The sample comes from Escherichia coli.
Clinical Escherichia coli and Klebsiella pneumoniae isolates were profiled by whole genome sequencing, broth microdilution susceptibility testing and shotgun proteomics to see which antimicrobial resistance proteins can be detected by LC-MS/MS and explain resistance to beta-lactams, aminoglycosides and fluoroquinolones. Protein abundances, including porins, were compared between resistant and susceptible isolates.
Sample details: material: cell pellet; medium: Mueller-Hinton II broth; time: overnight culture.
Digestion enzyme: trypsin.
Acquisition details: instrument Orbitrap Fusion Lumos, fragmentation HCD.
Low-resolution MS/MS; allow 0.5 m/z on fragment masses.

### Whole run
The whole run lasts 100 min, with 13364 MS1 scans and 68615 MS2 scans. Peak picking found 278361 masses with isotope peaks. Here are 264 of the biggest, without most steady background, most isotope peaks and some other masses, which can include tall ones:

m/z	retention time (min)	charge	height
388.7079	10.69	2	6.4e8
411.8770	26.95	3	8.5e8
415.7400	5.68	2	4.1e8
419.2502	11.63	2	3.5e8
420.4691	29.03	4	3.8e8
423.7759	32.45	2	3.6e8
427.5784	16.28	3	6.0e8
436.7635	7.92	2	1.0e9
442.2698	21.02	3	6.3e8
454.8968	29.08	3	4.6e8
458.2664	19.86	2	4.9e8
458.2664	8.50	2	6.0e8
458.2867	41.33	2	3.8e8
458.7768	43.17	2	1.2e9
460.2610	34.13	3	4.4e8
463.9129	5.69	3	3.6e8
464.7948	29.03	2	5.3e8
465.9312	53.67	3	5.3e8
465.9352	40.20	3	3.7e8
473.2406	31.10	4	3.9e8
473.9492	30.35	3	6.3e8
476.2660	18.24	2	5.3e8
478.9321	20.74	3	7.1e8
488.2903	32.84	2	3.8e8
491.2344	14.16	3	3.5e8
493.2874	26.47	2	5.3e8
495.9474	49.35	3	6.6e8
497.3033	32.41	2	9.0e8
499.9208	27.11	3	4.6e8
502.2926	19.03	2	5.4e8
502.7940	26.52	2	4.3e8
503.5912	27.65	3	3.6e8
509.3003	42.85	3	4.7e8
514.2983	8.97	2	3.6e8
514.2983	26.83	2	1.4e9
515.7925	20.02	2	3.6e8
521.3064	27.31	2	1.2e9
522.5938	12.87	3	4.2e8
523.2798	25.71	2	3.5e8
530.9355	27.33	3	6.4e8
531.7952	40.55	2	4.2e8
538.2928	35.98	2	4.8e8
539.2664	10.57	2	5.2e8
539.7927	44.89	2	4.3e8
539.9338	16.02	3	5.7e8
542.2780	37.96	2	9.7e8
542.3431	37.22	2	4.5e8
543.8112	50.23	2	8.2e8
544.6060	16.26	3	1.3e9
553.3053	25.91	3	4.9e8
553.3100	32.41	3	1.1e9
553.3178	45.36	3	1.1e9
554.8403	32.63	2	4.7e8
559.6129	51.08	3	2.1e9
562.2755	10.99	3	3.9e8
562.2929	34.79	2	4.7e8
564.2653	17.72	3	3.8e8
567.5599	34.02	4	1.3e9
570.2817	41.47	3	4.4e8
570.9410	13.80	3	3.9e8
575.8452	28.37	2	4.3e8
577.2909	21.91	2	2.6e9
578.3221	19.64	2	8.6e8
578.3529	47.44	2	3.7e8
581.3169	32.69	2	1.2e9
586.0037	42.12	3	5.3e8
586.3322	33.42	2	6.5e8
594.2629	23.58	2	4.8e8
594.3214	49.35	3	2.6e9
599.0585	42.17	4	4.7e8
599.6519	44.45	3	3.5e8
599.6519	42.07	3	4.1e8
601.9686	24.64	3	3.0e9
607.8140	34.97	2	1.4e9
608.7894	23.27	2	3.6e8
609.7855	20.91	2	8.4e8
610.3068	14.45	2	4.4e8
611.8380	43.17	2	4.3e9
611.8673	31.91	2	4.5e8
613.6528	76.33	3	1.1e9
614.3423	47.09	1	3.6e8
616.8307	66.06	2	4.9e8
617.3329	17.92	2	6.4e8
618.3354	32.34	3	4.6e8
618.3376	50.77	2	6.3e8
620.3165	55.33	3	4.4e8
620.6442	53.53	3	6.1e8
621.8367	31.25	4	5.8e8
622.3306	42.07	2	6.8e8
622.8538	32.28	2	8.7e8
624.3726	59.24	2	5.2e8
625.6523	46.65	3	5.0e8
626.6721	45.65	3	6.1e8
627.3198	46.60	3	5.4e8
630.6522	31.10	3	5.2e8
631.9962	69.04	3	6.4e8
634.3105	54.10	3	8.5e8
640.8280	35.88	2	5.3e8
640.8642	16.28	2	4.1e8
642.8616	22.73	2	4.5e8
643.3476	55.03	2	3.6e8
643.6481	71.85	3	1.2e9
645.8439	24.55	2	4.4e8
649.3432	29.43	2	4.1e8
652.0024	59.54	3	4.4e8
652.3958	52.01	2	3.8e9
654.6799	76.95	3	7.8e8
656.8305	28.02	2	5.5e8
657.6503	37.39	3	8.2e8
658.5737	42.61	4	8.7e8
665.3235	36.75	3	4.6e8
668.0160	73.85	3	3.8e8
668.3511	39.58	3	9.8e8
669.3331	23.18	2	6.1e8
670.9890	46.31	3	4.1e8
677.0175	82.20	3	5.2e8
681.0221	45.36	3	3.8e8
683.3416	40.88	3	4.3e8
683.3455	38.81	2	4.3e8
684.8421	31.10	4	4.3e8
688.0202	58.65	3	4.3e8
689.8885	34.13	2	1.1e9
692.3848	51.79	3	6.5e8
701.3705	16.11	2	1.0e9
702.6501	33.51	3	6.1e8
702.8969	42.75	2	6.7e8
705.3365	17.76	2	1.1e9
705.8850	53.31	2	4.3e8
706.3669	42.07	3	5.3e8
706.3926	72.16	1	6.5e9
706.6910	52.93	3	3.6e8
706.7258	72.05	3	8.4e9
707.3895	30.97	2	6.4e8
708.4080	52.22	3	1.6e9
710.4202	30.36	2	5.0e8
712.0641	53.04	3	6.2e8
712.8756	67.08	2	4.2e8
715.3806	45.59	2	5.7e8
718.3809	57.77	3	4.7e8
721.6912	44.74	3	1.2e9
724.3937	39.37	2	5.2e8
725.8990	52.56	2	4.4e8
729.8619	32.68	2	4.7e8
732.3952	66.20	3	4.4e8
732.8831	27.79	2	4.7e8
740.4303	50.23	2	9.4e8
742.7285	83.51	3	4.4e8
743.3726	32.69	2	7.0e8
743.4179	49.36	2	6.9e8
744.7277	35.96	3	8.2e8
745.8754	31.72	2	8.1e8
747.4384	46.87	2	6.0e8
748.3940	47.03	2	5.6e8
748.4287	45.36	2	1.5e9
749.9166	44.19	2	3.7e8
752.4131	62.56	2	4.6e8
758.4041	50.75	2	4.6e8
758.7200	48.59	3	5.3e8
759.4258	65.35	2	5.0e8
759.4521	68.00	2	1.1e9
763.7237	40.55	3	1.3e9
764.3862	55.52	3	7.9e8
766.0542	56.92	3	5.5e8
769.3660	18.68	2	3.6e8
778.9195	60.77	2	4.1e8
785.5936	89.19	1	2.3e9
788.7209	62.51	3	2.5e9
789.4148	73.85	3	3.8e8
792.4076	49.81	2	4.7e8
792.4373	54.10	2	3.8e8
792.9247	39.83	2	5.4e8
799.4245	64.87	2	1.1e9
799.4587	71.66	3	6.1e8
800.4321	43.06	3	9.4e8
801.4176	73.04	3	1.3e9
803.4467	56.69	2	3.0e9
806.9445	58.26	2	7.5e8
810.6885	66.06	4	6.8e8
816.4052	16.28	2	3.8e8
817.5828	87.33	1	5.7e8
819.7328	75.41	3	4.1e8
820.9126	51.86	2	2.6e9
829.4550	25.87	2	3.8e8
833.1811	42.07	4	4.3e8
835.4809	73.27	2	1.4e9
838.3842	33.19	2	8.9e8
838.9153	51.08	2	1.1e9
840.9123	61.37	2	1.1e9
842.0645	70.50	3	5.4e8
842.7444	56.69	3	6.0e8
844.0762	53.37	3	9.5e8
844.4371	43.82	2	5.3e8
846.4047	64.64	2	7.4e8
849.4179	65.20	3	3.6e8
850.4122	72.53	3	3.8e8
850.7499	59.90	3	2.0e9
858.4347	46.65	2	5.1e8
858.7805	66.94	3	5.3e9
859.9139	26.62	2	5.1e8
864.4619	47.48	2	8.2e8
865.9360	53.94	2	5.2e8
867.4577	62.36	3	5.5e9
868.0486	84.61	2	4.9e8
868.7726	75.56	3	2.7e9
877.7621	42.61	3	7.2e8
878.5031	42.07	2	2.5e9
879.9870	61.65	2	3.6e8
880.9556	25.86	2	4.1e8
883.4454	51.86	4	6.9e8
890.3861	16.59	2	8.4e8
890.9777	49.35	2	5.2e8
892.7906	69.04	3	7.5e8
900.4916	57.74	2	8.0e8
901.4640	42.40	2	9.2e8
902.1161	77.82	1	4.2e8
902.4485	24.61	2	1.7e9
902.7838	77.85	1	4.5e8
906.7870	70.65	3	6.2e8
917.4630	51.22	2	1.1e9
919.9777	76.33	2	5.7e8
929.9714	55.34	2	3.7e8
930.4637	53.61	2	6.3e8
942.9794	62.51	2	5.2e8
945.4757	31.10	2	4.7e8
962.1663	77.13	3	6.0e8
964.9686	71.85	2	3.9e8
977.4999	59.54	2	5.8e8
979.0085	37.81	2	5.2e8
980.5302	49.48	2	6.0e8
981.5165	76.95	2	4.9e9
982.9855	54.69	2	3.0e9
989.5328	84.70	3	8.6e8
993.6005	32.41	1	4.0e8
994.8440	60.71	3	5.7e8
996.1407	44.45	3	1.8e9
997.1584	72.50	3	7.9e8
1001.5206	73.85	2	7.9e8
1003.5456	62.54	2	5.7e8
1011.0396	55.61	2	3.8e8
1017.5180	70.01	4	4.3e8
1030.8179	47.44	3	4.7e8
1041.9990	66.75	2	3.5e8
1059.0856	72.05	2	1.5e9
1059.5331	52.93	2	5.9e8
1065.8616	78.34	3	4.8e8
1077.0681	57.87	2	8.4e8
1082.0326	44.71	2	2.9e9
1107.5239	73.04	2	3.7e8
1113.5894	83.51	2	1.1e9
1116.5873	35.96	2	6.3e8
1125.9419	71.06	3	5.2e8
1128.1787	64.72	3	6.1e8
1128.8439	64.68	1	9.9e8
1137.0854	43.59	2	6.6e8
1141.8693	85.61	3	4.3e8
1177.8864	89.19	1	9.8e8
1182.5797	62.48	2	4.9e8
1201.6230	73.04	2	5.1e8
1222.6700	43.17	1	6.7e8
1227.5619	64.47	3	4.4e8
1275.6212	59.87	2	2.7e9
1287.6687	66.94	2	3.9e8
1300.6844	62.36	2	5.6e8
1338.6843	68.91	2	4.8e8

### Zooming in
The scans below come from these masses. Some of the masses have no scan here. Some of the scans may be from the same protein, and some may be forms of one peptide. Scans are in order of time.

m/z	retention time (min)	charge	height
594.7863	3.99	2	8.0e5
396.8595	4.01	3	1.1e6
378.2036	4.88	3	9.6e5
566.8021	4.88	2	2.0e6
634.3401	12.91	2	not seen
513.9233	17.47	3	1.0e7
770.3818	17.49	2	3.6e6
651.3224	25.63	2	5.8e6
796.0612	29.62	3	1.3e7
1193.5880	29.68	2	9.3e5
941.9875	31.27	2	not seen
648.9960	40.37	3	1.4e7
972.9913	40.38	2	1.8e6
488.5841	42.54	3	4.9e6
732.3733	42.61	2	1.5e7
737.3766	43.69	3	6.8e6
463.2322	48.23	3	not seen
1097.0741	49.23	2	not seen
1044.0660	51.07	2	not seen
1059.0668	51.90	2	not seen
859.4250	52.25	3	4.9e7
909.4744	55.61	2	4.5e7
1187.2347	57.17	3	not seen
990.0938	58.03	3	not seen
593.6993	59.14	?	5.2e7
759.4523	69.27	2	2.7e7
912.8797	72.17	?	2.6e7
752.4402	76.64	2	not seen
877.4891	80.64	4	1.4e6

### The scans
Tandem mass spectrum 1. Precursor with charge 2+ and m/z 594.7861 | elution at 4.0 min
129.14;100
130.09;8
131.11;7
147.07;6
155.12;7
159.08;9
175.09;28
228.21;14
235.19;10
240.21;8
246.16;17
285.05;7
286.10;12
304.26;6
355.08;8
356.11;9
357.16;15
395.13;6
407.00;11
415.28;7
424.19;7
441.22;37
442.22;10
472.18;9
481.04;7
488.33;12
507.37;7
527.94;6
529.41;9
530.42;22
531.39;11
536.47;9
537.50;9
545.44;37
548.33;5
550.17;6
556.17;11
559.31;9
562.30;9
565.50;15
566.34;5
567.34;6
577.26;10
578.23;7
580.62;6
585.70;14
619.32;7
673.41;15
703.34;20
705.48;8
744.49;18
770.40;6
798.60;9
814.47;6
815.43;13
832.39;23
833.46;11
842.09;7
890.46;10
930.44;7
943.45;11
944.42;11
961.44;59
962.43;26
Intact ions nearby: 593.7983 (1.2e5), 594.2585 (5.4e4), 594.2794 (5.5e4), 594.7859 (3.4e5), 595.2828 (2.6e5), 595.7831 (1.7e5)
Fragment matches: {"y1": 175.09, "y2": 304.26, "y3": 441.22, "y4": 556.17, "y5": 703.34, "y6": 832.39, "y7": 961.44, "y8++": 545.44, "b2": 228.21, "b3": 357.16, "y3-NH3": 424.19, "y6-H2O": 814.47, "y7-H2O": 943.45, "p-H2O++": 585.70, "y3 isotope": 442.22, "y6 isotope": 833.46, "y7 isotope": 962.43}
Rank 1: VKEEFDHER
Match confidence: near certain, 99%
Source protein: Crotonobetainyl-CoA reductase (caiA, P60586)

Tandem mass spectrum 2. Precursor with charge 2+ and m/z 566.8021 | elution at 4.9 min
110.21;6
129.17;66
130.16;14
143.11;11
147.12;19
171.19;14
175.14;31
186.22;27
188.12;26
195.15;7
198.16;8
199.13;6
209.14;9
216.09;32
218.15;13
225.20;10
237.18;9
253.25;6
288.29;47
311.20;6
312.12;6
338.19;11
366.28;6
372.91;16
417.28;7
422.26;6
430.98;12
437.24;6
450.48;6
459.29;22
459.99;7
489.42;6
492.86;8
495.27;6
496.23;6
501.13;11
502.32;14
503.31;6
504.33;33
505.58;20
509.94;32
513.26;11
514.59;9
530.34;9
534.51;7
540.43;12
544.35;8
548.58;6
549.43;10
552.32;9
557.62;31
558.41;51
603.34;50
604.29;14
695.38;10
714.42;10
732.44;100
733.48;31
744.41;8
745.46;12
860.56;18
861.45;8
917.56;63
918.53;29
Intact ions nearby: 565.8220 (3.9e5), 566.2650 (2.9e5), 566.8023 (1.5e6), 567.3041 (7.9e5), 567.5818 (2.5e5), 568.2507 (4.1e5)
Fragment matches: {"y1": 175.14, "y2": 288.29, "y3": 417.28, "y4": 504.33, "y5": 603.34, "y6": 732.44, "y7": 860.56, "y7++": 430.98, "y8": 917.56, "y8++": 459.29, "y9++": 509.94, "b2": 216.09, "b5": 530.34, "y6-H2O": 714.42, "b2-H2O": 198.16, "b5-NH3": 513.26, "a2": 188.12, "a5": 502.32, "p-H2O++": 557.62, "y5 isotope": 604.29, "y6 isotope": 733.48, "y7 isotope": 861.45, "y8 isotope": 918.53}
Rank 1: NTGKEVSEIR
Match confidence: near certain, 99%
Source protein: Protein GnsA (gnsA, P0AC92)

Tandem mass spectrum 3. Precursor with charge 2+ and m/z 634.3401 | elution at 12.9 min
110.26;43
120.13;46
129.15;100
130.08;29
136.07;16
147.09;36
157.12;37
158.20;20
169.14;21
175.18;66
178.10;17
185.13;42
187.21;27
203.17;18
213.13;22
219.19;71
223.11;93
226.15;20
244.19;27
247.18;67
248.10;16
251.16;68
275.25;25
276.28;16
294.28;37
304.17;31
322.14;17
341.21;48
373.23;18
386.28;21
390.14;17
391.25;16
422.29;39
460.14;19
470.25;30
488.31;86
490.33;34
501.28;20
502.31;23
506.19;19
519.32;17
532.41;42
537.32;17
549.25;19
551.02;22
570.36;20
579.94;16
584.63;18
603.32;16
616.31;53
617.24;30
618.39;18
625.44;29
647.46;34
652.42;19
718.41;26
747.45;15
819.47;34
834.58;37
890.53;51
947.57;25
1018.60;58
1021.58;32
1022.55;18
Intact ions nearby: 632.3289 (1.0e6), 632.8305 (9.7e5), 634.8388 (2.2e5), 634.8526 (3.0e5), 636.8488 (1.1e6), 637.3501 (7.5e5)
Fragment matches: {"y1": 147.09, "y2": 275.25, "y5": 532.41, "y6": 647.46, "y7": 718.41, "y8": 819.47, "y9": 890.53, "y10": 1021.58, "b2": 247.18, "y1-H2O": 129.15, "b6-H2O": 603.32, "a2": 219.19, "p-H2O++": 625.44, "imm(F)": 120.13, "y10 isotope": 1022.55}
Rank 1: VFMATAN[Deamidated]GTVKK
Match confidence: near certain, 98%
Source protein: DNA gyrase subunit A (gyrA, P0AES4)

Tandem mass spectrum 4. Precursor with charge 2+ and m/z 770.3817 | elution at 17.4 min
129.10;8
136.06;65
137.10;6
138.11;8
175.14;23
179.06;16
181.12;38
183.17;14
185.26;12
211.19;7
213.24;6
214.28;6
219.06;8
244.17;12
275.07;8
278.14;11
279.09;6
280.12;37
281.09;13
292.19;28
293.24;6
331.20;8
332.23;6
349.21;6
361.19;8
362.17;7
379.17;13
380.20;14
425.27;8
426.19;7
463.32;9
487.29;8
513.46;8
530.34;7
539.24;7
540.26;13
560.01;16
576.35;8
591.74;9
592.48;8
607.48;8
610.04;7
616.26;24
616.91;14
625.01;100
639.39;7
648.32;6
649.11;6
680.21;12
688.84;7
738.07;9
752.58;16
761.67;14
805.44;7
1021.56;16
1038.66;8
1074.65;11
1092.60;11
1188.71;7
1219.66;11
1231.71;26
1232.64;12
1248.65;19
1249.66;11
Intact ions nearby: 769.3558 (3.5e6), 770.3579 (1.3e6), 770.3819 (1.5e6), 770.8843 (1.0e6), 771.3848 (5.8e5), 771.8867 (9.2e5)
Fragment matches: {"y1": 175.14, "y2": 331.20, "y4": 530.34, "y8": 1038.66, "y9++": 576.35, "y10": 1248.65, "y10++": 625.01, "y11++": 688.84, "b2": 292.19, "y6-NH3": 805.44, "y8-NH3": 1021.56, "y10-NH3": 1231.71, "b2-NH3": 275.07, "a3": 361.19, "p-H2O++": 761.67, "y10-NH3 isotope": 1232.64, "y10 isotope": 1249.66}
Rank 1: YQPLSEYEAQRR
Match confidence: near certain, 99%
Source protein: DNA gyrase subunit A (gyrA, P0AES4)

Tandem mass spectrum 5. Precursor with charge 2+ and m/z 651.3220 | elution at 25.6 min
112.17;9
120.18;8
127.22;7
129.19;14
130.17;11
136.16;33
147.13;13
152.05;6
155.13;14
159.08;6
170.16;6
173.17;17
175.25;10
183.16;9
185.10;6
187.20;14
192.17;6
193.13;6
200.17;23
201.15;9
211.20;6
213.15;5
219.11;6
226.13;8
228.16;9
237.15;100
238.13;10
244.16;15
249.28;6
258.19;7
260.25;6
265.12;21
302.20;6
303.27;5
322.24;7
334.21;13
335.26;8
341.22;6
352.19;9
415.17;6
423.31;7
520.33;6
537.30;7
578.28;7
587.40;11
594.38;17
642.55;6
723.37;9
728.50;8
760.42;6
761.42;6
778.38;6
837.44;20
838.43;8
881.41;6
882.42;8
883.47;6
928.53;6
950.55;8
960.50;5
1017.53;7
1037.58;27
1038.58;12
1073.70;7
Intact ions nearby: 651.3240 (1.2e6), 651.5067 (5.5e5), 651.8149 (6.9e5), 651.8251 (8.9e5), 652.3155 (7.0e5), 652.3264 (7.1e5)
Fragment matches: {"y1": 147.13, "y2": 260.25, "y3": 423.31, "y4": 537.30, "y5": 594.38, "y6": 723.37, "y7": 837.44, "y8": 950.55, "y9": 1037.58, "b2": 265.12, "b3": 352.19, "y1-H2O": 129.19, "y4-NH3": 520.33, "b3-H2O": 334.21, "a2": 237.15, "imm(Y)": 136.16, "y7 isotope": 838.43, "y9 isotope": 1038.58}
Rank 1: TYSINEGNYIK
Match confidence: near certain, 99%
Source protein: Fructose-1,6-bisphosphatase class 1 (fbp, Q8XCF0)

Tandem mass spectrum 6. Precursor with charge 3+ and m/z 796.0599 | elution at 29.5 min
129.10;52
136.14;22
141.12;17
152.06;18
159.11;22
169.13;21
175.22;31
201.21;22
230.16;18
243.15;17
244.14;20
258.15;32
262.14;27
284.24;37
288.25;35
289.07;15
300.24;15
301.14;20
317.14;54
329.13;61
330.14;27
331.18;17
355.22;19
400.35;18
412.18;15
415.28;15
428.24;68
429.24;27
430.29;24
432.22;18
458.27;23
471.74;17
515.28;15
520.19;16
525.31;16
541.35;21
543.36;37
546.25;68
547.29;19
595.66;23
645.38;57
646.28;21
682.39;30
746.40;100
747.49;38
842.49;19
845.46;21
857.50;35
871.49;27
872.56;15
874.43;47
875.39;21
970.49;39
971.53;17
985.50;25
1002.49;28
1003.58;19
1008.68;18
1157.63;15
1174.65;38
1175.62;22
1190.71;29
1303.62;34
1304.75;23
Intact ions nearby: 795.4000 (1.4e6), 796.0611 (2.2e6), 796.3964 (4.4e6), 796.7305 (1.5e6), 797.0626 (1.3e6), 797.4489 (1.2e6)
Fragment matches: {"y1": 175.22, "y3": 317.14, "y3++": 159.11, "y4": 432.22, "y5": 546.25, "y6": 645.38, "y7": 746.40, "y8": 874.43, "y9": 1002.49, "y11": 1174.65, "y12": 1303.62, "b5": 543.36, "b9": 970.49, "y3-NH3": 300.24, "y4-NH3": 415.28, "y9-NH3": 985.50, "b5-H2O": 525.31, "a3": 329.13, "b8 or b16++": 871.49, "y5 isotope": 547.29, "y6 isotope": 646.28, "y7 isotope": 747.49, "y8 isotope": 875.39, "b9 isotope": 971.53, "y9 isotope": 1003.58, "y11 isotope": 1175.62, "y12 isotope": 1304.75}
Rank 1: LKDSVPC[Carbamidomethyl]AVIEGDQQTVNDAAR
Match confidence: near certain, 99%
Source protein: Hydrogenase maturation factor HypB (hypB, P0AAN3)

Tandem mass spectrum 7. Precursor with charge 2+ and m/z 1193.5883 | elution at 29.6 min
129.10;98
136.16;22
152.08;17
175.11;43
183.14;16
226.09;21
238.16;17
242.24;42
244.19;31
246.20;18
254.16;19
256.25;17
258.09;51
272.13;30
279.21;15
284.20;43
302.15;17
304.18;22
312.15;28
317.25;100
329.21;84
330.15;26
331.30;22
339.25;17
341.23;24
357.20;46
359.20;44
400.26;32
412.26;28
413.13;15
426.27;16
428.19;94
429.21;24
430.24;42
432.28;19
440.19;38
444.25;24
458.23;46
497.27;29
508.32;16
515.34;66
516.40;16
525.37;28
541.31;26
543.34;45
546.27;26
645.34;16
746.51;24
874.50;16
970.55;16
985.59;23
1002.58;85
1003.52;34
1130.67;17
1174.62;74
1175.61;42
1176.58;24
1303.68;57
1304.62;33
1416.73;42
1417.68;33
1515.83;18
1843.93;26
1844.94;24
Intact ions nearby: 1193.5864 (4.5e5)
Same neutral mass as scan 6, at another charge and at about the same time. The peaks in common include scan 6's y4, y5, y6, y7, y8, y9, y11 and y12.
Fragment matches: {"y1": 175.11, "y2": 246.20, "y3": 317.25, "y4": 432.28, "y5": 546.27, "y6": 645.34, "y7": 746.51, "y8": 874.50, "y9": 1002.58, "y11": 1174.62, "y12": 1303.68, "y13": 1416.73, "y14": 1515.83, "y17": 1843.93, "b2": 242.24, "b3": 357.20, "b4": 444.25, "b5": 543.34, "b9": 970.55, "y9-NH3": 985.59, "b3-H2O": 339.25, "b4-H2O": 426.27, "b5-H2O": 525.37, "a3": 329.21, "a5": 515.34, "y9 isotope": 1003.52, "y11 isotope": 1175.61, "y12 isotope": 1304.62, "y13 isotope": 1417.68, "y17 isotope": 1844.94}
Rank 1: LKDSVPC[Carbamidomethyl]AVIEGDQQTVNDAAR
Match confidence: near certain, 99%
Source protein: Hydrogenase maturation factor HypB (hypB, P0AAN3)

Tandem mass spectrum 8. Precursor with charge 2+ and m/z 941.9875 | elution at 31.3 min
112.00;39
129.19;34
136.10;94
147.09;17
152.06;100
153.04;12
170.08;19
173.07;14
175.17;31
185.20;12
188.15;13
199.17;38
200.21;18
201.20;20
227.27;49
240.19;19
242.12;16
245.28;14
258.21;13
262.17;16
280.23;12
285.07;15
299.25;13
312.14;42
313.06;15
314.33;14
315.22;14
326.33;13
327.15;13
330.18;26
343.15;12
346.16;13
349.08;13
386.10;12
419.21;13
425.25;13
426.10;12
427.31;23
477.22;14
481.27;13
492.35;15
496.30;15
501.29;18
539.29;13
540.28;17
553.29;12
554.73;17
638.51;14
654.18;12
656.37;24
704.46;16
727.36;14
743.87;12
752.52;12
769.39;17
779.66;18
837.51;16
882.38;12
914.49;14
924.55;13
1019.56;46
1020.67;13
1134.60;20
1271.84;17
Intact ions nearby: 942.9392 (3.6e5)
Fragment matches: {"y1": 175.17, "y2": 262.17, "y4": 496.30, "y5": 656.37, "y6": 769.39, "y7": 882.38, "y8": 1019.56, "y9": 1134.60, "y12++": 743.87, "y13++": 779.66, "b2": 227.27, "b3": 326.33, "a2": 199.17, "b9++ or y8-H2O++": 501.29, "y8 isotope": 1020.67}
Rank 1: LLVANTHDHILC[Carbamidomethyl]FSSR
Match confidence: near certain, 99%
Source protein: DNA gyrase subunit A (gyrA, P0AES4)

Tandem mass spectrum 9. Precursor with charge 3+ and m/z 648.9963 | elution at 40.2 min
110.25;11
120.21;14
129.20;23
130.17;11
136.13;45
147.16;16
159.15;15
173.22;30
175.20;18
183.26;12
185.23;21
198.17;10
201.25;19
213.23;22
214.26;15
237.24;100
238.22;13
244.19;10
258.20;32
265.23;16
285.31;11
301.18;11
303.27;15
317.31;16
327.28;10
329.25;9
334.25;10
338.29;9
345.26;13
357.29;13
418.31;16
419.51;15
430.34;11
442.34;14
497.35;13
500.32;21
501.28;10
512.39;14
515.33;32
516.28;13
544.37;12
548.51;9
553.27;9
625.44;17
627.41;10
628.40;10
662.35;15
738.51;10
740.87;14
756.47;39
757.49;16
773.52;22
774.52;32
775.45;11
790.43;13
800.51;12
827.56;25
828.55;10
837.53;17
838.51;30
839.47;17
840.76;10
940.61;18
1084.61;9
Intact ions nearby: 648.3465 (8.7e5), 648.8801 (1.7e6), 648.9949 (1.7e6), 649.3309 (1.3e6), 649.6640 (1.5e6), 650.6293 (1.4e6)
Fragment matches: {"y1": 147.16, "y3": 303.27, "y4": 418.31, "y5": 515.33, "y5++": 258.20, "y6": 662.35, "y7": 790.43, "y13++": 740.87, "b2": 265.23, "y1-H2O": 129.20, "y3-H2O": 285.31, "y5-H2O": 497.35, "b3-H2O": 334.25, "a2": 237.24, "imm(F)": 120.21, "imm(Y)": 136.13, "y5 isotope": 516.28}
Rank 1: TYSINEGNYIKFPN[Deamidated]GVK
Match confidence: near certain, 98%
Source protein: Fructose-1,6-bisphosphatase class 1 (fbp, Q8XCF0)

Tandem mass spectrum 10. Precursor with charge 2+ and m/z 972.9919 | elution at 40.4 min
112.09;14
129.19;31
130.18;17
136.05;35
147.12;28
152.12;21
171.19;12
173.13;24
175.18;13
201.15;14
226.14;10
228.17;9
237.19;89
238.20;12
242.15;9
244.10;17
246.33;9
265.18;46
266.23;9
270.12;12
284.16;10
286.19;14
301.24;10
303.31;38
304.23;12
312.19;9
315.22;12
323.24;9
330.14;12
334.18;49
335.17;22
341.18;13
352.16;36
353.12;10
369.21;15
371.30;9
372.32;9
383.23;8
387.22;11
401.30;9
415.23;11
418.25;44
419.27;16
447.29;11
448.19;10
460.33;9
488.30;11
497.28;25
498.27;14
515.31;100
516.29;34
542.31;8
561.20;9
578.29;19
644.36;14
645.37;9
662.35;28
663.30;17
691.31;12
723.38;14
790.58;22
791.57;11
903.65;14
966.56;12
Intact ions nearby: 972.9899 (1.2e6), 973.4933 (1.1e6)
Same neutral mass as scan 9, in a different charge state and at about the same time. The peaks in common include scan 9's b2, y1, y3, y4, y5, y6 and y7.
Fragment matches: {"y1": 147.12, "y2": 246.33, "y3": 303.31, "y4": 418.25, "y5": 515.31, "y6": 662.35, "y7": 790.58, "y8": 903.65, "b2": 265.18, "b3": 352.16, "y1-H2O": 129.19, "y2-H2O": 228.17, "y3-NH3": 286.19, "y5-H2O": 497.28, "y6-H2O": 644.36, "b3-H2O": 334.18, "b4-H2O": 447.29, "b5-H2O": 561.20, "b6-NH3": 691.31, "a2": 237.19, "imm(Y)": 136.05, "b3 isotope": 353.12, "y4 isotope": 419.27, "y5 isotope": 516.29, "y7 isotope": 791.57}
Rank 1: TYSINEGNYIKFPN[Deamidated]GVK
Match confidence: near certain, 98%
Source protein: Fructose-1,6-bisphosphatase class 1 (fbp, Q8XCF0)

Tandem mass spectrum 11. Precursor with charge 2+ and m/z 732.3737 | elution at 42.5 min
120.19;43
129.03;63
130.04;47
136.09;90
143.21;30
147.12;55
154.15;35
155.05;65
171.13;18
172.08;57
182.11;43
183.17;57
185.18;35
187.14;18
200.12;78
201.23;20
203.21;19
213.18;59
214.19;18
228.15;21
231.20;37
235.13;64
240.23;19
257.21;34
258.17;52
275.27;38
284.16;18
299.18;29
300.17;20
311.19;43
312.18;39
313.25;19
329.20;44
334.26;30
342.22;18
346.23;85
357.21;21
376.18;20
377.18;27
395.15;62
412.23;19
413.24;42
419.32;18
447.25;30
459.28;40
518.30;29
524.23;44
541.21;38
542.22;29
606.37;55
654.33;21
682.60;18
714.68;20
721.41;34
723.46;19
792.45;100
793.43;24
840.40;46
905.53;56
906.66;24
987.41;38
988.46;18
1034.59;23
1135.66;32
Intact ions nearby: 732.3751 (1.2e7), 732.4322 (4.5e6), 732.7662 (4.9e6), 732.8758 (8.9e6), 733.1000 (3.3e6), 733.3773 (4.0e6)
Fragment matches: {"y1": 147.12, "y2": 275.27, "y3": 346.23, "y4": 459.28, "y5": 606.37, "y6": 721.41, "y7": 792.45, "y8": 905.53, "y9": 1034.59, "y10": 1135.66, "b2": 200.12, "b3": 329.20, "y2-H2O": 257.21, "b2-H2O": 182.11, "b3-H2O": 311.19, "b4-H2O": 412.23, "b5-H2O": 541.21, "b6-H2O": 654.33, "b8-H2O": 840.40, "a2": 172.08, "p-H2O++": 723.46, "imm(F)": 120.19, "y7 isotope": 793.43, "y8 isotope": 906.66}
Rank 1: QAETEIADFIAQK
Match confidence: near certain, 99%
Source protein: Protein GnsA (gnsA, P0AC92)

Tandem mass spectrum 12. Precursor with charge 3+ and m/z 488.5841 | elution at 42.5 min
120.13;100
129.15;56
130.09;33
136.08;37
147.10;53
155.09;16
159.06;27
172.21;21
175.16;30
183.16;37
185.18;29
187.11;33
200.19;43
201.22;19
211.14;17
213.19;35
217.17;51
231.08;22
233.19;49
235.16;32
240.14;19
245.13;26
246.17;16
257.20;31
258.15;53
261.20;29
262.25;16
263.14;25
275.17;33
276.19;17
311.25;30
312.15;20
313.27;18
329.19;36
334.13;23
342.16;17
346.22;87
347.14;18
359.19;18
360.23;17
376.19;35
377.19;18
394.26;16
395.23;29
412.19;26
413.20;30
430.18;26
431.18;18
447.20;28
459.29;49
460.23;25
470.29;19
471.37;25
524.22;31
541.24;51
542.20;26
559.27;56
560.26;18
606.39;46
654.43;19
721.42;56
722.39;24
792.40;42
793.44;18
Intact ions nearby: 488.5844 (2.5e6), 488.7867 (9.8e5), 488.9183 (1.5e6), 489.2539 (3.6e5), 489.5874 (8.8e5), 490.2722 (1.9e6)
Same neutral mass as scan 11, at another charge and at about the same time. Recurring here: scan 11's b3, y1, y2, y3, y4, y5, y6 and y7.
Fragment matches: {"y1": 147.10, "y2": 275.17, "y3": 346.22, "y4": 459.29, "y5": 606.39, "y6": 721.42, "y7": 792.40, "b2": 200.19, "b3": 329.19, "b4": 430.18, "b5": 559.27, "y1-H2O": 129.15, "y2-H2O": 257.20, "b4-H2O": 412.19, "b5-H2O": 541.24, "a2": 172.21, "imm(F)": 120.13, "b5 isotope": 560.26, "y6 isotope": 722.39, "y7 isotope": 793.44}
Rank 1: QAETEIADFIAQK
Match confidence: near certain, 99%
Source protein: Protein GnsA (gnsA, P0AC92)

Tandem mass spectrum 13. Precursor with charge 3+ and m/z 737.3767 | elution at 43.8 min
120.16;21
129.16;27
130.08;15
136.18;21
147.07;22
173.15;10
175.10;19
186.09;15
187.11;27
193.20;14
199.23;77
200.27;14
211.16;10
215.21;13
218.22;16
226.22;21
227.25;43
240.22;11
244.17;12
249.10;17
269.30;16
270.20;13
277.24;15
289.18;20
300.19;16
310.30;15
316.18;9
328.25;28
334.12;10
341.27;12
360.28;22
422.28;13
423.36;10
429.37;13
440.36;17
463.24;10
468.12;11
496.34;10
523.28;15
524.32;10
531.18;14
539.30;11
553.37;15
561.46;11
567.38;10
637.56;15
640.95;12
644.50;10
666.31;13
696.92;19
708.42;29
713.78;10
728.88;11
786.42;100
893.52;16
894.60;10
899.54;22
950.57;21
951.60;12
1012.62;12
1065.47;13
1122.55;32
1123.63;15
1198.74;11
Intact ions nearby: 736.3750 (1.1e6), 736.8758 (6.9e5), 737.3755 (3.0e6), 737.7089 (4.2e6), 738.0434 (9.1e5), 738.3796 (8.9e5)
Fragment matches: {"y1": 147.07, "y2": 218.22, "y3": 289.18, "y4": 360.28, "y5": 523.28, "y7": 708.42, "y9": 893.52, "y10": 950.57, "y11": 1065.47, "y12": 1122.55, "b2": 227.25, "b3": 328.25, "y1-H2O": 129.16, "b3-H2O": 310.30, "b6-H2O": 567.38, "a2": 199.23, "a3": 300.19, "imm(Y)": 136.18, "y9 isotope": 894.60, "y10 isotope": 951.60, "y12 isotope": 1123.63}
Rank 1: IITIGSVVGTM[Oxidation]GN[Deamidated]GGQANYAAAK
Match confidence: very likely, 90%
Source protein: 3-oxoacyl-[acyl-carrier-protein] reductase FabG (fabG, P0AEK2)

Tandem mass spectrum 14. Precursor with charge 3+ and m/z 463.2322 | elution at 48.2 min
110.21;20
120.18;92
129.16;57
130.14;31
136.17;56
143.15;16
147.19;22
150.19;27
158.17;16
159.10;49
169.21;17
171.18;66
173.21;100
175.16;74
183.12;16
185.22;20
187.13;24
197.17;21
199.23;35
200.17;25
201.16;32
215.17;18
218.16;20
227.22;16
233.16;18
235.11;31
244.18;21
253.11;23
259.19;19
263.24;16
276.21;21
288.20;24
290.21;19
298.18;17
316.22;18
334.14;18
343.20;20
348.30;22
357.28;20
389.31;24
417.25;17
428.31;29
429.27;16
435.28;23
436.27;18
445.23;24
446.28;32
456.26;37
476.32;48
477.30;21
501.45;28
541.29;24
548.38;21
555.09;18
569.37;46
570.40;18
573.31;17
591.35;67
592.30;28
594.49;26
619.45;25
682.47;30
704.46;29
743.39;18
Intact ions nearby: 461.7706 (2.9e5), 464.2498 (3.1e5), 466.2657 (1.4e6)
Fragment matches: -
Rank 1: no peptide assigned

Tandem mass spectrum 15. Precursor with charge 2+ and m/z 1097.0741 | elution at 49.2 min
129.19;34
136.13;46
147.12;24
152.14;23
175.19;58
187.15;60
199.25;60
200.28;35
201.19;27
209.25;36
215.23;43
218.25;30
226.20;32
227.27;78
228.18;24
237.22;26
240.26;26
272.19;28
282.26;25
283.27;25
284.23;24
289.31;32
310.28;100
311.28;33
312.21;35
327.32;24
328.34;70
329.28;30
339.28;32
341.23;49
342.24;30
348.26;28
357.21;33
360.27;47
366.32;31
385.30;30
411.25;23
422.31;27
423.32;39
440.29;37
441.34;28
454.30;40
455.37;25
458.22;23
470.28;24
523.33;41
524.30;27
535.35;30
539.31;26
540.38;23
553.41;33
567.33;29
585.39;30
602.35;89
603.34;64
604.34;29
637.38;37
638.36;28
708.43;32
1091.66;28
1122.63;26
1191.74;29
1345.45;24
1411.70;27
Against scan 13, this peptide measures about 16.97 Da lighter. Recurring here: that scan's b2, b3, y1, y2, y3, y4, y5 and y7.
Fragment matches: {"y1": 147.12, "y2": 218.25, "y3": 289.31, "y4": 360.27, "y5": 523.33, "y6": 637.38, "y7": 708.43, "b2": 227.27, "b3": 328.34, "b4": 441.34, "b6": 585.39, "y1-H2O": 129.19, "y3-NH3": 272.19, "b2-H2O": 209.25, "b3-H2O": 310.28, "b4-H2O": 423.32, "b6-H2O": 567.33, "a2": 199.25, "imm(Y)": 136.13}
Rank 1: IITIGSVVGTMGNGGQANYAAAK
Match confidence: near certain, 99%
Source protein: 3-oxoacyl-[acyl-carrier-protein] reductase FabG (fabG, P0AEK2)

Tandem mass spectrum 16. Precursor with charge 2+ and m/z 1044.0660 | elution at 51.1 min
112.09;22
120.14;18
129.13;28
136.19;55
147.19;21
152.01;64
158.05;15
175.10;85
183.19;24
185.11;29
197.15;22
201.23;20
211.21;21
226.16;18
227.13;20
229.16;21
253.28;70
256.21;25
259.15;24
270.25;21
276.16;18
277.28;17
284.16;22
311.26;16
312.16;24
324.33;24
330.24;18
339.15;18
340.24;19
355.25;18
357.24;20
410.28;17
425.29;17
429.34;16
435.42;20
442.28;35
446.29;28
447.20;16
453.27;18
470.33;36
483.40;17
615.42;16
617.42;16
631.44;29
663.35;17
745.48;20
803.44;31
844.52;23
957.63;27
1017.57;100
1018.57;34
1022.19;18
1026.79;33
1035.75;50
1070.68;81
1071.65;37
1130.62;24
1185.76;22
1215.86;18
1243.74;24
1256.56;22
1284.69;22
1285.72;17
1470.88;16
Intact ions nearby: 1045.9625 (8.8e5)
Fragment matches: {"y1": 175.10, "y2": 276.16, "y4": 446.29, "y6": 631.44, "y7": 745.48, "y8": 844.52, "y9": 957.63, "y10": 1070.68, "y11": 1185.76, "y12": 1284.69, "y14": 1470.88, "b2": 270.25, "b4": 470.33, "b5": 617.42, "b7": 803.44, "b9": 1017.57, "b10": 1130.62, "b11": 1243.74, "y1-NH3": 158.05, "y2-NH3": 259.15, "y4-NH3": 429.34, "b2-NH3": 253.28, "b3-NH3": 324.33, "b4-NH3": 453.27, "a4": 442.28, "imm(F)": 120.14, "b9 isotope": 1018.57, "y10 isotope": 1071.65, "y12 isotope": 1285.72}
Rank 1: IRAEFGEVDILVNNAGITR
Match confidence: near certain, 99%
Source protein: 3-oxoacyl-[acyl-carrier-protein] reductase FabG (fabG, P0AEK2)

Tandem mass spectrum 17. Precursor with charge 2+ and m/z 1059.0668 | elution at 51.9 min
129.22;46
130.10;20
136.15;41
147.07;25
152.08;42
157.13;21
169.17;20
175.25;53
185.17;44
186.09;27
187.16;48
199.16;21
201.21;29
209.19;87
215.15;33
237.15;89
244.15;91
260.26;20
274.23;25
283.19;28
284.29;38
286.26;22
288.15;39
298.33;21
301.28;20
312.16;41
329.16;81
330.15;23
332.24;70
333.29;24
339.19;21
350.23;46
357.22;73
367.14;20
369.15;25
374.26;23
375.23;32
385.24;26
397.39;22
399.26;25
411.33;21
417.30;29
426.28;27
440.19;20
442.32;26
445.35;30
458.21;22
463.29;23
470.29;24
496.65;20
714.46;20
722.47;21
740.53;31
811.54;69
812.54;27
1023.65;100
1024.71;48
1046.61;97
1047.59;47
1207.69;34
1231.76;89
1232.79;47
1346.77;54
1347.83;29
Fragment matches: {"y1": 175.25, "y2": 288.15, "y3": 417.30, "y6": 722.47, "y9": 1046.61, "y11": 1231.76, "y12": 1346.77, "y19++": 1023.65, "b2": 129.22, "b3": 244.15, "b4": 357.22, "b5": 470.29, "y1-H2O": 157.13, "y3-H2O": 399.26, "b4-H2O": 339.19, "a5": 442.32, "y9 isotope": 1047.59, "y11 isotope": 1232.79, "y12 isotope": 1347.83}
Rank 1: AGDIITSLN[Deamidated]GKPLNSFAELR
Match confidence: very likely, 90%
Close rivals: AGDIITSLNGKPLN[Deamidated]SFAELR - long shot, 5%
Localization is not certain.
Source protein: Periplasmic pH-dependent serine endoprotease DegQ (degQ, P39099)

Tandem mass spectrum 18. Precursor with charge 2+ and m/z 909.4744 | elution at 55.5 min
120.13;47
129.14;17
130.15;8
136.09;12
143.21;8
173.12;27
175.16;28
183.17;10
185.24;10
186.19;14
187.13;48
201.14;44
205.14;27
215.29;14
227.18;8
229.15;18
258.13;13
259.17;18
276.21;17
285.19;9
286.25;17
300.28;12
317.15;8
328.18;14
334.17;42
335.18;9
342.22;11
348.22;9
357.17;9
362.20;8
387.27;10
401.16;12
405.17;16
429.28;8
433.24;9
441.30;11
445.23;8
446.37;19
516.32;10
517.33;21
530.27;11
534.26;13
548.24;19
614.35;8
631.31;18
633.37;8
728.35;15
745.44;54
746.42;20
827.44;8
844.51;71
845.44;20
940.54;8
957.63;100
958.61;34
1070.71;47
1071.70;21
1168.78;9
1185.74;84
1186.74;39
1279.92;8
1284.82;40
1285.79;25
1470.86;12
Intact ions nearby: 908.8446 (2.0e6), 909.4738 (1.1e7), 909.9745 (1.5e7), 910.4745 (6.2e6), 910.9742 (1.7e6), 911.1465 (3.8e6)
Compared with scan 16, the neutral mass is about 269.18 Da lighter. Shared peaks include that scan's y6, y7, y8, y9, y10, y11, y12 and y14. Shifted by that mass: scan 16's b4 to 201.14 (b2 here), b5 to 348.22 (b3 here), b7 to 534.26 (b5 here).
Fragment matches: {"y1": 175.16, "y2": 276.21, "y4": 446.37, "y5": 517.33, "y6": 631.31, "y7": 745.44, "y8": 844.51, "y9": 957.63, "y10": 1070.71, "y11": 1185.74, "y12": 1284.82, "y14": 1470.86, "b2": 201.14, "b3": 348.22, "b4": 405.17, "b5": 534.26, "b6": 633.37, "y2-H2O": 258.13, "y2-NH3": 259.17, "y4-NH3": 429.28, "y6-NH3": 614.35, "y7-NH3": 728.35, "y8-NH3": 827.44, "y9-NH3": 940.54, "b2-H2O": 183.17, "b4-H2O": 387.27, "b5-H2O": 516.32, "a2": 173.12, "imm(F)": 120.13, "y7 isotope": 746.42, "y8 isotope": 845.44, "y9 isotope": 958.61, "y10 isotope": 1071.70, "y11 isotope": 1186.74, "y12 isotope": 1285.79}
Rank 1: AEFGEVDILVNNAGITR
Match confidence: near certain, 99%
Source protein: 3-oxoacyl-[acyl-carrier-protein] reductase FabG (fabG, P0AEK2)

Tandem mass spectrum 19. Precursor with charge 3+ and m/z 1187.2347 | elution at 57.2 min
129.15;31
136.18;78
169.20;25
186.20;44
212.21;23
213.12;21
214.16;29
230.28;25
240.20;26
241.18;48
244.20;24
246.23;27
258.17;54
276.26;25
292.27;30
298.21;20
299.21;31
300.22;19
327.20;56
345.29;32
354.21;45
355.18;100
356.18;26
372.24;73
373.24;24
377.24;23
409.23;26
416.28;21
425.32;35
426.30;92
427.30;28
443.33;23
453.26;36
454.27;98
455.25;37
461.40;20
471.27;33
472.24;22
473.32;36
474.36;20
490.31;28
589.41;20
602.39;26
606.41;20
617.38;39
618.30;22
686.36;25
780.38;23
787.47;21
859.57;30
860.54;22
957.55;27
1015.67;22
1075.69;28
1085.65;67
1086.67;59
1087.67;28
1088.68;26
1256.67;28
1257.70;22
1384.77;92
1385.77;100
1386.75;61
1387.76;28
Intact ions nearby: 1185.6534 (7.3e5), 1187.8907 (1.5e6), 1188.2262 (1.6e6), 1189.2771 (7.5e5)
Fragment matches: {"y2": 246.23, "y5": 589.41, "b5": 617.38, "b3-H2O": 355.18, "a3": 345.29}
Rank 1: QMLDEAREVIRGSQTLPAWC[Carbamidomethyl]ENWAQEVDAR with an M+1 precursor
Match confidence: toss-up, 55%
Source protein: L-seryl-tRNA(Sec) selenium transferase (selA, P0A822), if the peptide is right

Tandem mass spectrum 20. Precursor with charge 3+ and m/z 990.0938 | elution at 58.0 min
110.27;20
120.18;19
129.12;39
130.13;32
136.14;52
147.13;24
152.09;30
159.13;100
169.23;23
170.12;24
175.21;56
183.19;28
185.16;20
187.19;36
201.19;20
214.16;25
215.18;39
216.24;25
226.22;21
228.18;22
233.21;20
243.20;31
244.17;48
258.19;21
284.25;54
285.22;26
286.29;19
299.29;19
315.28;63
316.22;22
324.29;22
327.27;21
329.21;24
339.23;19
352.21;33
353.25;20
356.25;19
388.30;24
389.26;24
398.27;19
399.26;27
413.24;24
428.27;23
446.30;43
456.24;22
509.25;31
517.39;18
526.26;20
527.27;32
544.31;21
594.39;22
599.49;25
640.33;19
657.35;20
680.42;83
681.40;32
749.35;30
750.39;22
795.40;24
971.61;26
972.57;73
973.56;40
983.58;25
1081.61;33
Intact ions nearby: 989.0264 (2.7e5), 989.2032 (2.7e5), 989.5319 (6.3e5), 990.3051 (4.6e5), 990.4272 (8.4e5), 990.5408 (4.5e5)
Fragment matches: -
Rank 1: unidentified

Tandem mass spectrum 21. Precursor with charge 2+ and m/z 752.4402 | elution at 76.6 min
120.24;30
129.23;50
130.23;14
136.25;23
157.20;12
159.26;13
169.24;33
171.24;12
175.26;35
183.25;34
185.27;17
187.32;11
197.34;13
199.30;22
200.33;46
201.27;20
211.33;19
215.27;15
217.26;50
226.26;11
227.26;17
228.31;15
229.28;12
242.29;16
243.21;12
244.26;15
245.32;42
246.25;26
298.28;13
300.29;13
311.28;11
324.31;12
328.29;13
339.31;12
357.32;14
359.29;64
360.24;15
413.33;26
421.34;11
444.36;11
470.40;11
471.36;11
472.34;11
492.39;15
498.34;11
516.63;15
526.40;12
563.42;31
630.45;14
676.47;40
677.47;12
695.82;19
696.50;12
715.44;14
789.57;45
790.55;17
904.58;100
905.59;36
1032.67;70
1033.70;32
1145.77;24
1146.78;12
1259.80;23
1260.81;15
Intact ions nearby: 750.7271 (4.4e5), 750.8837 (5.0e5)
Fragment matches: {"y1": 175.26, "y3": 421.34, "y4": 492.39, "y5": 563.42, "y6": 676.47, "y7": 789.57, "y8": 904.58, "y9": 1032.67, "y10": 1145.77, "y11": 1259.80, "y11++": 630.45, "b2": 245.32, "b3": 359.29, "b4": 472.34, "b6": 715.44, "b8++": 471.36, "y1-H2O": 157.20, "b2-H2O": 227.26, "a2": 217.26, "a4": 444.36, "imm(F)": 120.24, "b3 isotope": 360.24, "y6 isotope": 677.47, "y7 isotope": 790.55, "y8 isotope": 905.59, "y9 isotope": 1033.70, "y10 isotope": 1146.78, "y11 isotope": 1260.81}
Rank 1: IMNLKDIIAAFVR
Match confidence: near certain, 99%
Source protein: DNA gyrase subunit A (gyrA, P0AES4)

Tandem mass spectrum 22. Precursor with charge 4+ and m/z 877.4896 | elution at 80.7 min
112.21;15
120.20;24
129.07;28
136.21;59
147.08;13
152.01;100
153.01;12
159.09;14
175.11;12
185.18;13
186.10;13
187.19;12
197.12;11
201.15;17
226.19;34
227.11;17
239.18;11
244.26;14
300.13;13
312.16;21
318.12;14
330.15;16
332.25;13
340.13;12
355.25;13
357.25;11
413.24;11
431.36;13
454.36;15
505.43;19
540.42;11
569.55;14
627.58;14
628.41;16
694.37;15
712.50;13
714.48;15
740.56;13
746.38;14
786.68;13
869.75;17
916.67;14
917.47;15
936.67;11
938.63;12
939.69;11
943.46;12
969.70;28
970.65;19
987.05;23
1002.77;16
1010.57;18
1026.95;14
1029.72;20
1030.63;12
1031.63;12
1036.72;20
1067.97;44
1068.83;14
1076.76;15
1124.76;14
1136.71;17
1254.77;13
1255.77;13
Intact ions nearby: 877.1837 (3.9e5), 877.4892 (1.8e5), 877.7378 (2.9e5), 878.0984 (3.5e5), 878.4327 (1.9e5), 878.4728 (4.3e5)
Fragment matches: {"y1": 147.08, "y3": 332.25, "y4": 431.36, "y7": 714.48, "y10": 1010.57, "y11": 1067.97, "y12": 1124.76, "y18++": 869.75, "y19++": 943.46, "y20++": 987.05, "b6": 712.50, "b8": 938.63, "y1-H2O": 129.07, "b3-H2O": 340.13, "b6-H2O": 694.37, "a3": 330.15, "y4-H2O or b7++": 413.24, "imm(F)": 120.20, "y11 isotope": 1068.83}
Rank 1: EPMPQELIAAGVSLVSFSGDKLLGGPQAGIIVGKK
Match confidence: very likely, 90%
Source protein: L-seryl-tRNA(Sec) selenium transferase (selA, P0A822)

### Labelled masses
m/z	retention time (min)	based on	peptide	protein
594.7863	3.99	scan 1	VKEEFDHER	caiA
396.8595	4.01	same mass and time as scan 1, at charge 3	VKEEFDHER	caiA
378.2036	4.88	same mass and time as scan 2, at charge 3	NTGKEVSEIR	gnsA
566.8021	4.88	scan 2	NTGKEVSEIR	gnsA
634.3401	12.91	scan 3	VFMATAN[Deamidated]GTVKK	gyrA
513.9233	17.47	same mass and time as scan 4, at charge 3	YQPLSEYEAQRR	gyrA
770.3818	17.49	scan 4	YQPLSEYEAQRR	gyrA
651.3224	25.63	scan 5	TYSINEGNYIK	fbp
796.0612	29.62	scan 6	LKDSVPC[Carbamidomethyl]AVIEGDQQTVNDAAR	hypB
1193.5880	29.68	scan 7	LKDSVPC[Carbamidomethyl]AVIEGDQQTVNDAAR	hypB
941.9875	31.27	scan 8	LLVANTHDHILC[Carbamidomethyl]FSSR	gyrA
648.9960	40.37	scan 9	TYSINEGNYIKFPN[Deamidated]GVK	fbp
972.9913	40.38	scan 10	TYSINEGNYIKFPN[Deamidated]GVK	fbp
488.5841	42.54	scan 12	QAETEIADFIAQK	gnsA
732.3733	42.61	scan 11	QAETEIADFIAQK	gnsA
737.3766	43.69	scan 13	IITIGSVVGTM[Oxidation]GN[Deamidated]GGQANYAAAK	fabG
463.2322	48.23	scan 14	unknown	-
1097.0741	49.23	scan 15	IITIGSVVGTMGNGGQANYAAAK	fabG
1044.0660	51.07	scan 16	IRAEFGEVDILVNNAGITR	fabG
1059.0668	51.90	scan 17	AGDIITSLN[Deamidated]GKPLNSFAELR (site uncertain)	degQ
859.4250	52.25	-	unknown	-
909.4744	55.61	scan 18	AEFGEVDILVNNAGITR	fabG
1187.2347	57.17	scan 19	QMLDEAREVIRGSQTLPAWC[Carbamidomethyl]ENWAQEVDAR with an M+1 precursor (uncertain)	selA, if the peptide is right
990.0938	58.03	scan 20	unknown	-
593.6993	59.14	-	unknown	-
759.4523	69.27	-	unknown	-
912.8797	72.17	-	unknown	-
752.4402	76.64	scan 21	IMNLKDIIAAFVR	gyrA
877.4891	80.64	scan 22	EPMPQELIAAGVSLVSFSGDKLLGGPQAGIIVGKK	selA

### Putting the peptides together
- Scans 2, 11 and 12: 2 peptides of Protein GnsA (gnsA, P0AC92). These scans cover residues 9-21 and 28-37 of its 57 residues.
- Scans 3, 4, 8 and 21: 4 peptides of DNA gyrase subunit A (gyrA, P0AES4). These scans cover residues 344-356, 551-562, 581-596 and 646-657 of its 875 residues.
- Scans 5, 9 and 10: 2 peptides of Fructose-1,6-bisphosphatase class 1 (fbp, Q8XCF0). These scans cover residues 202-218 of its 332 residues.
- Scans 13, 15, 16 and 18: 3 peptides of 3-oxoacyl-[acyl-carrier-protein] reductase FabG (fabG, P0AEK2). These scans cover residues 73-91 and 133-155 of its 244 residues.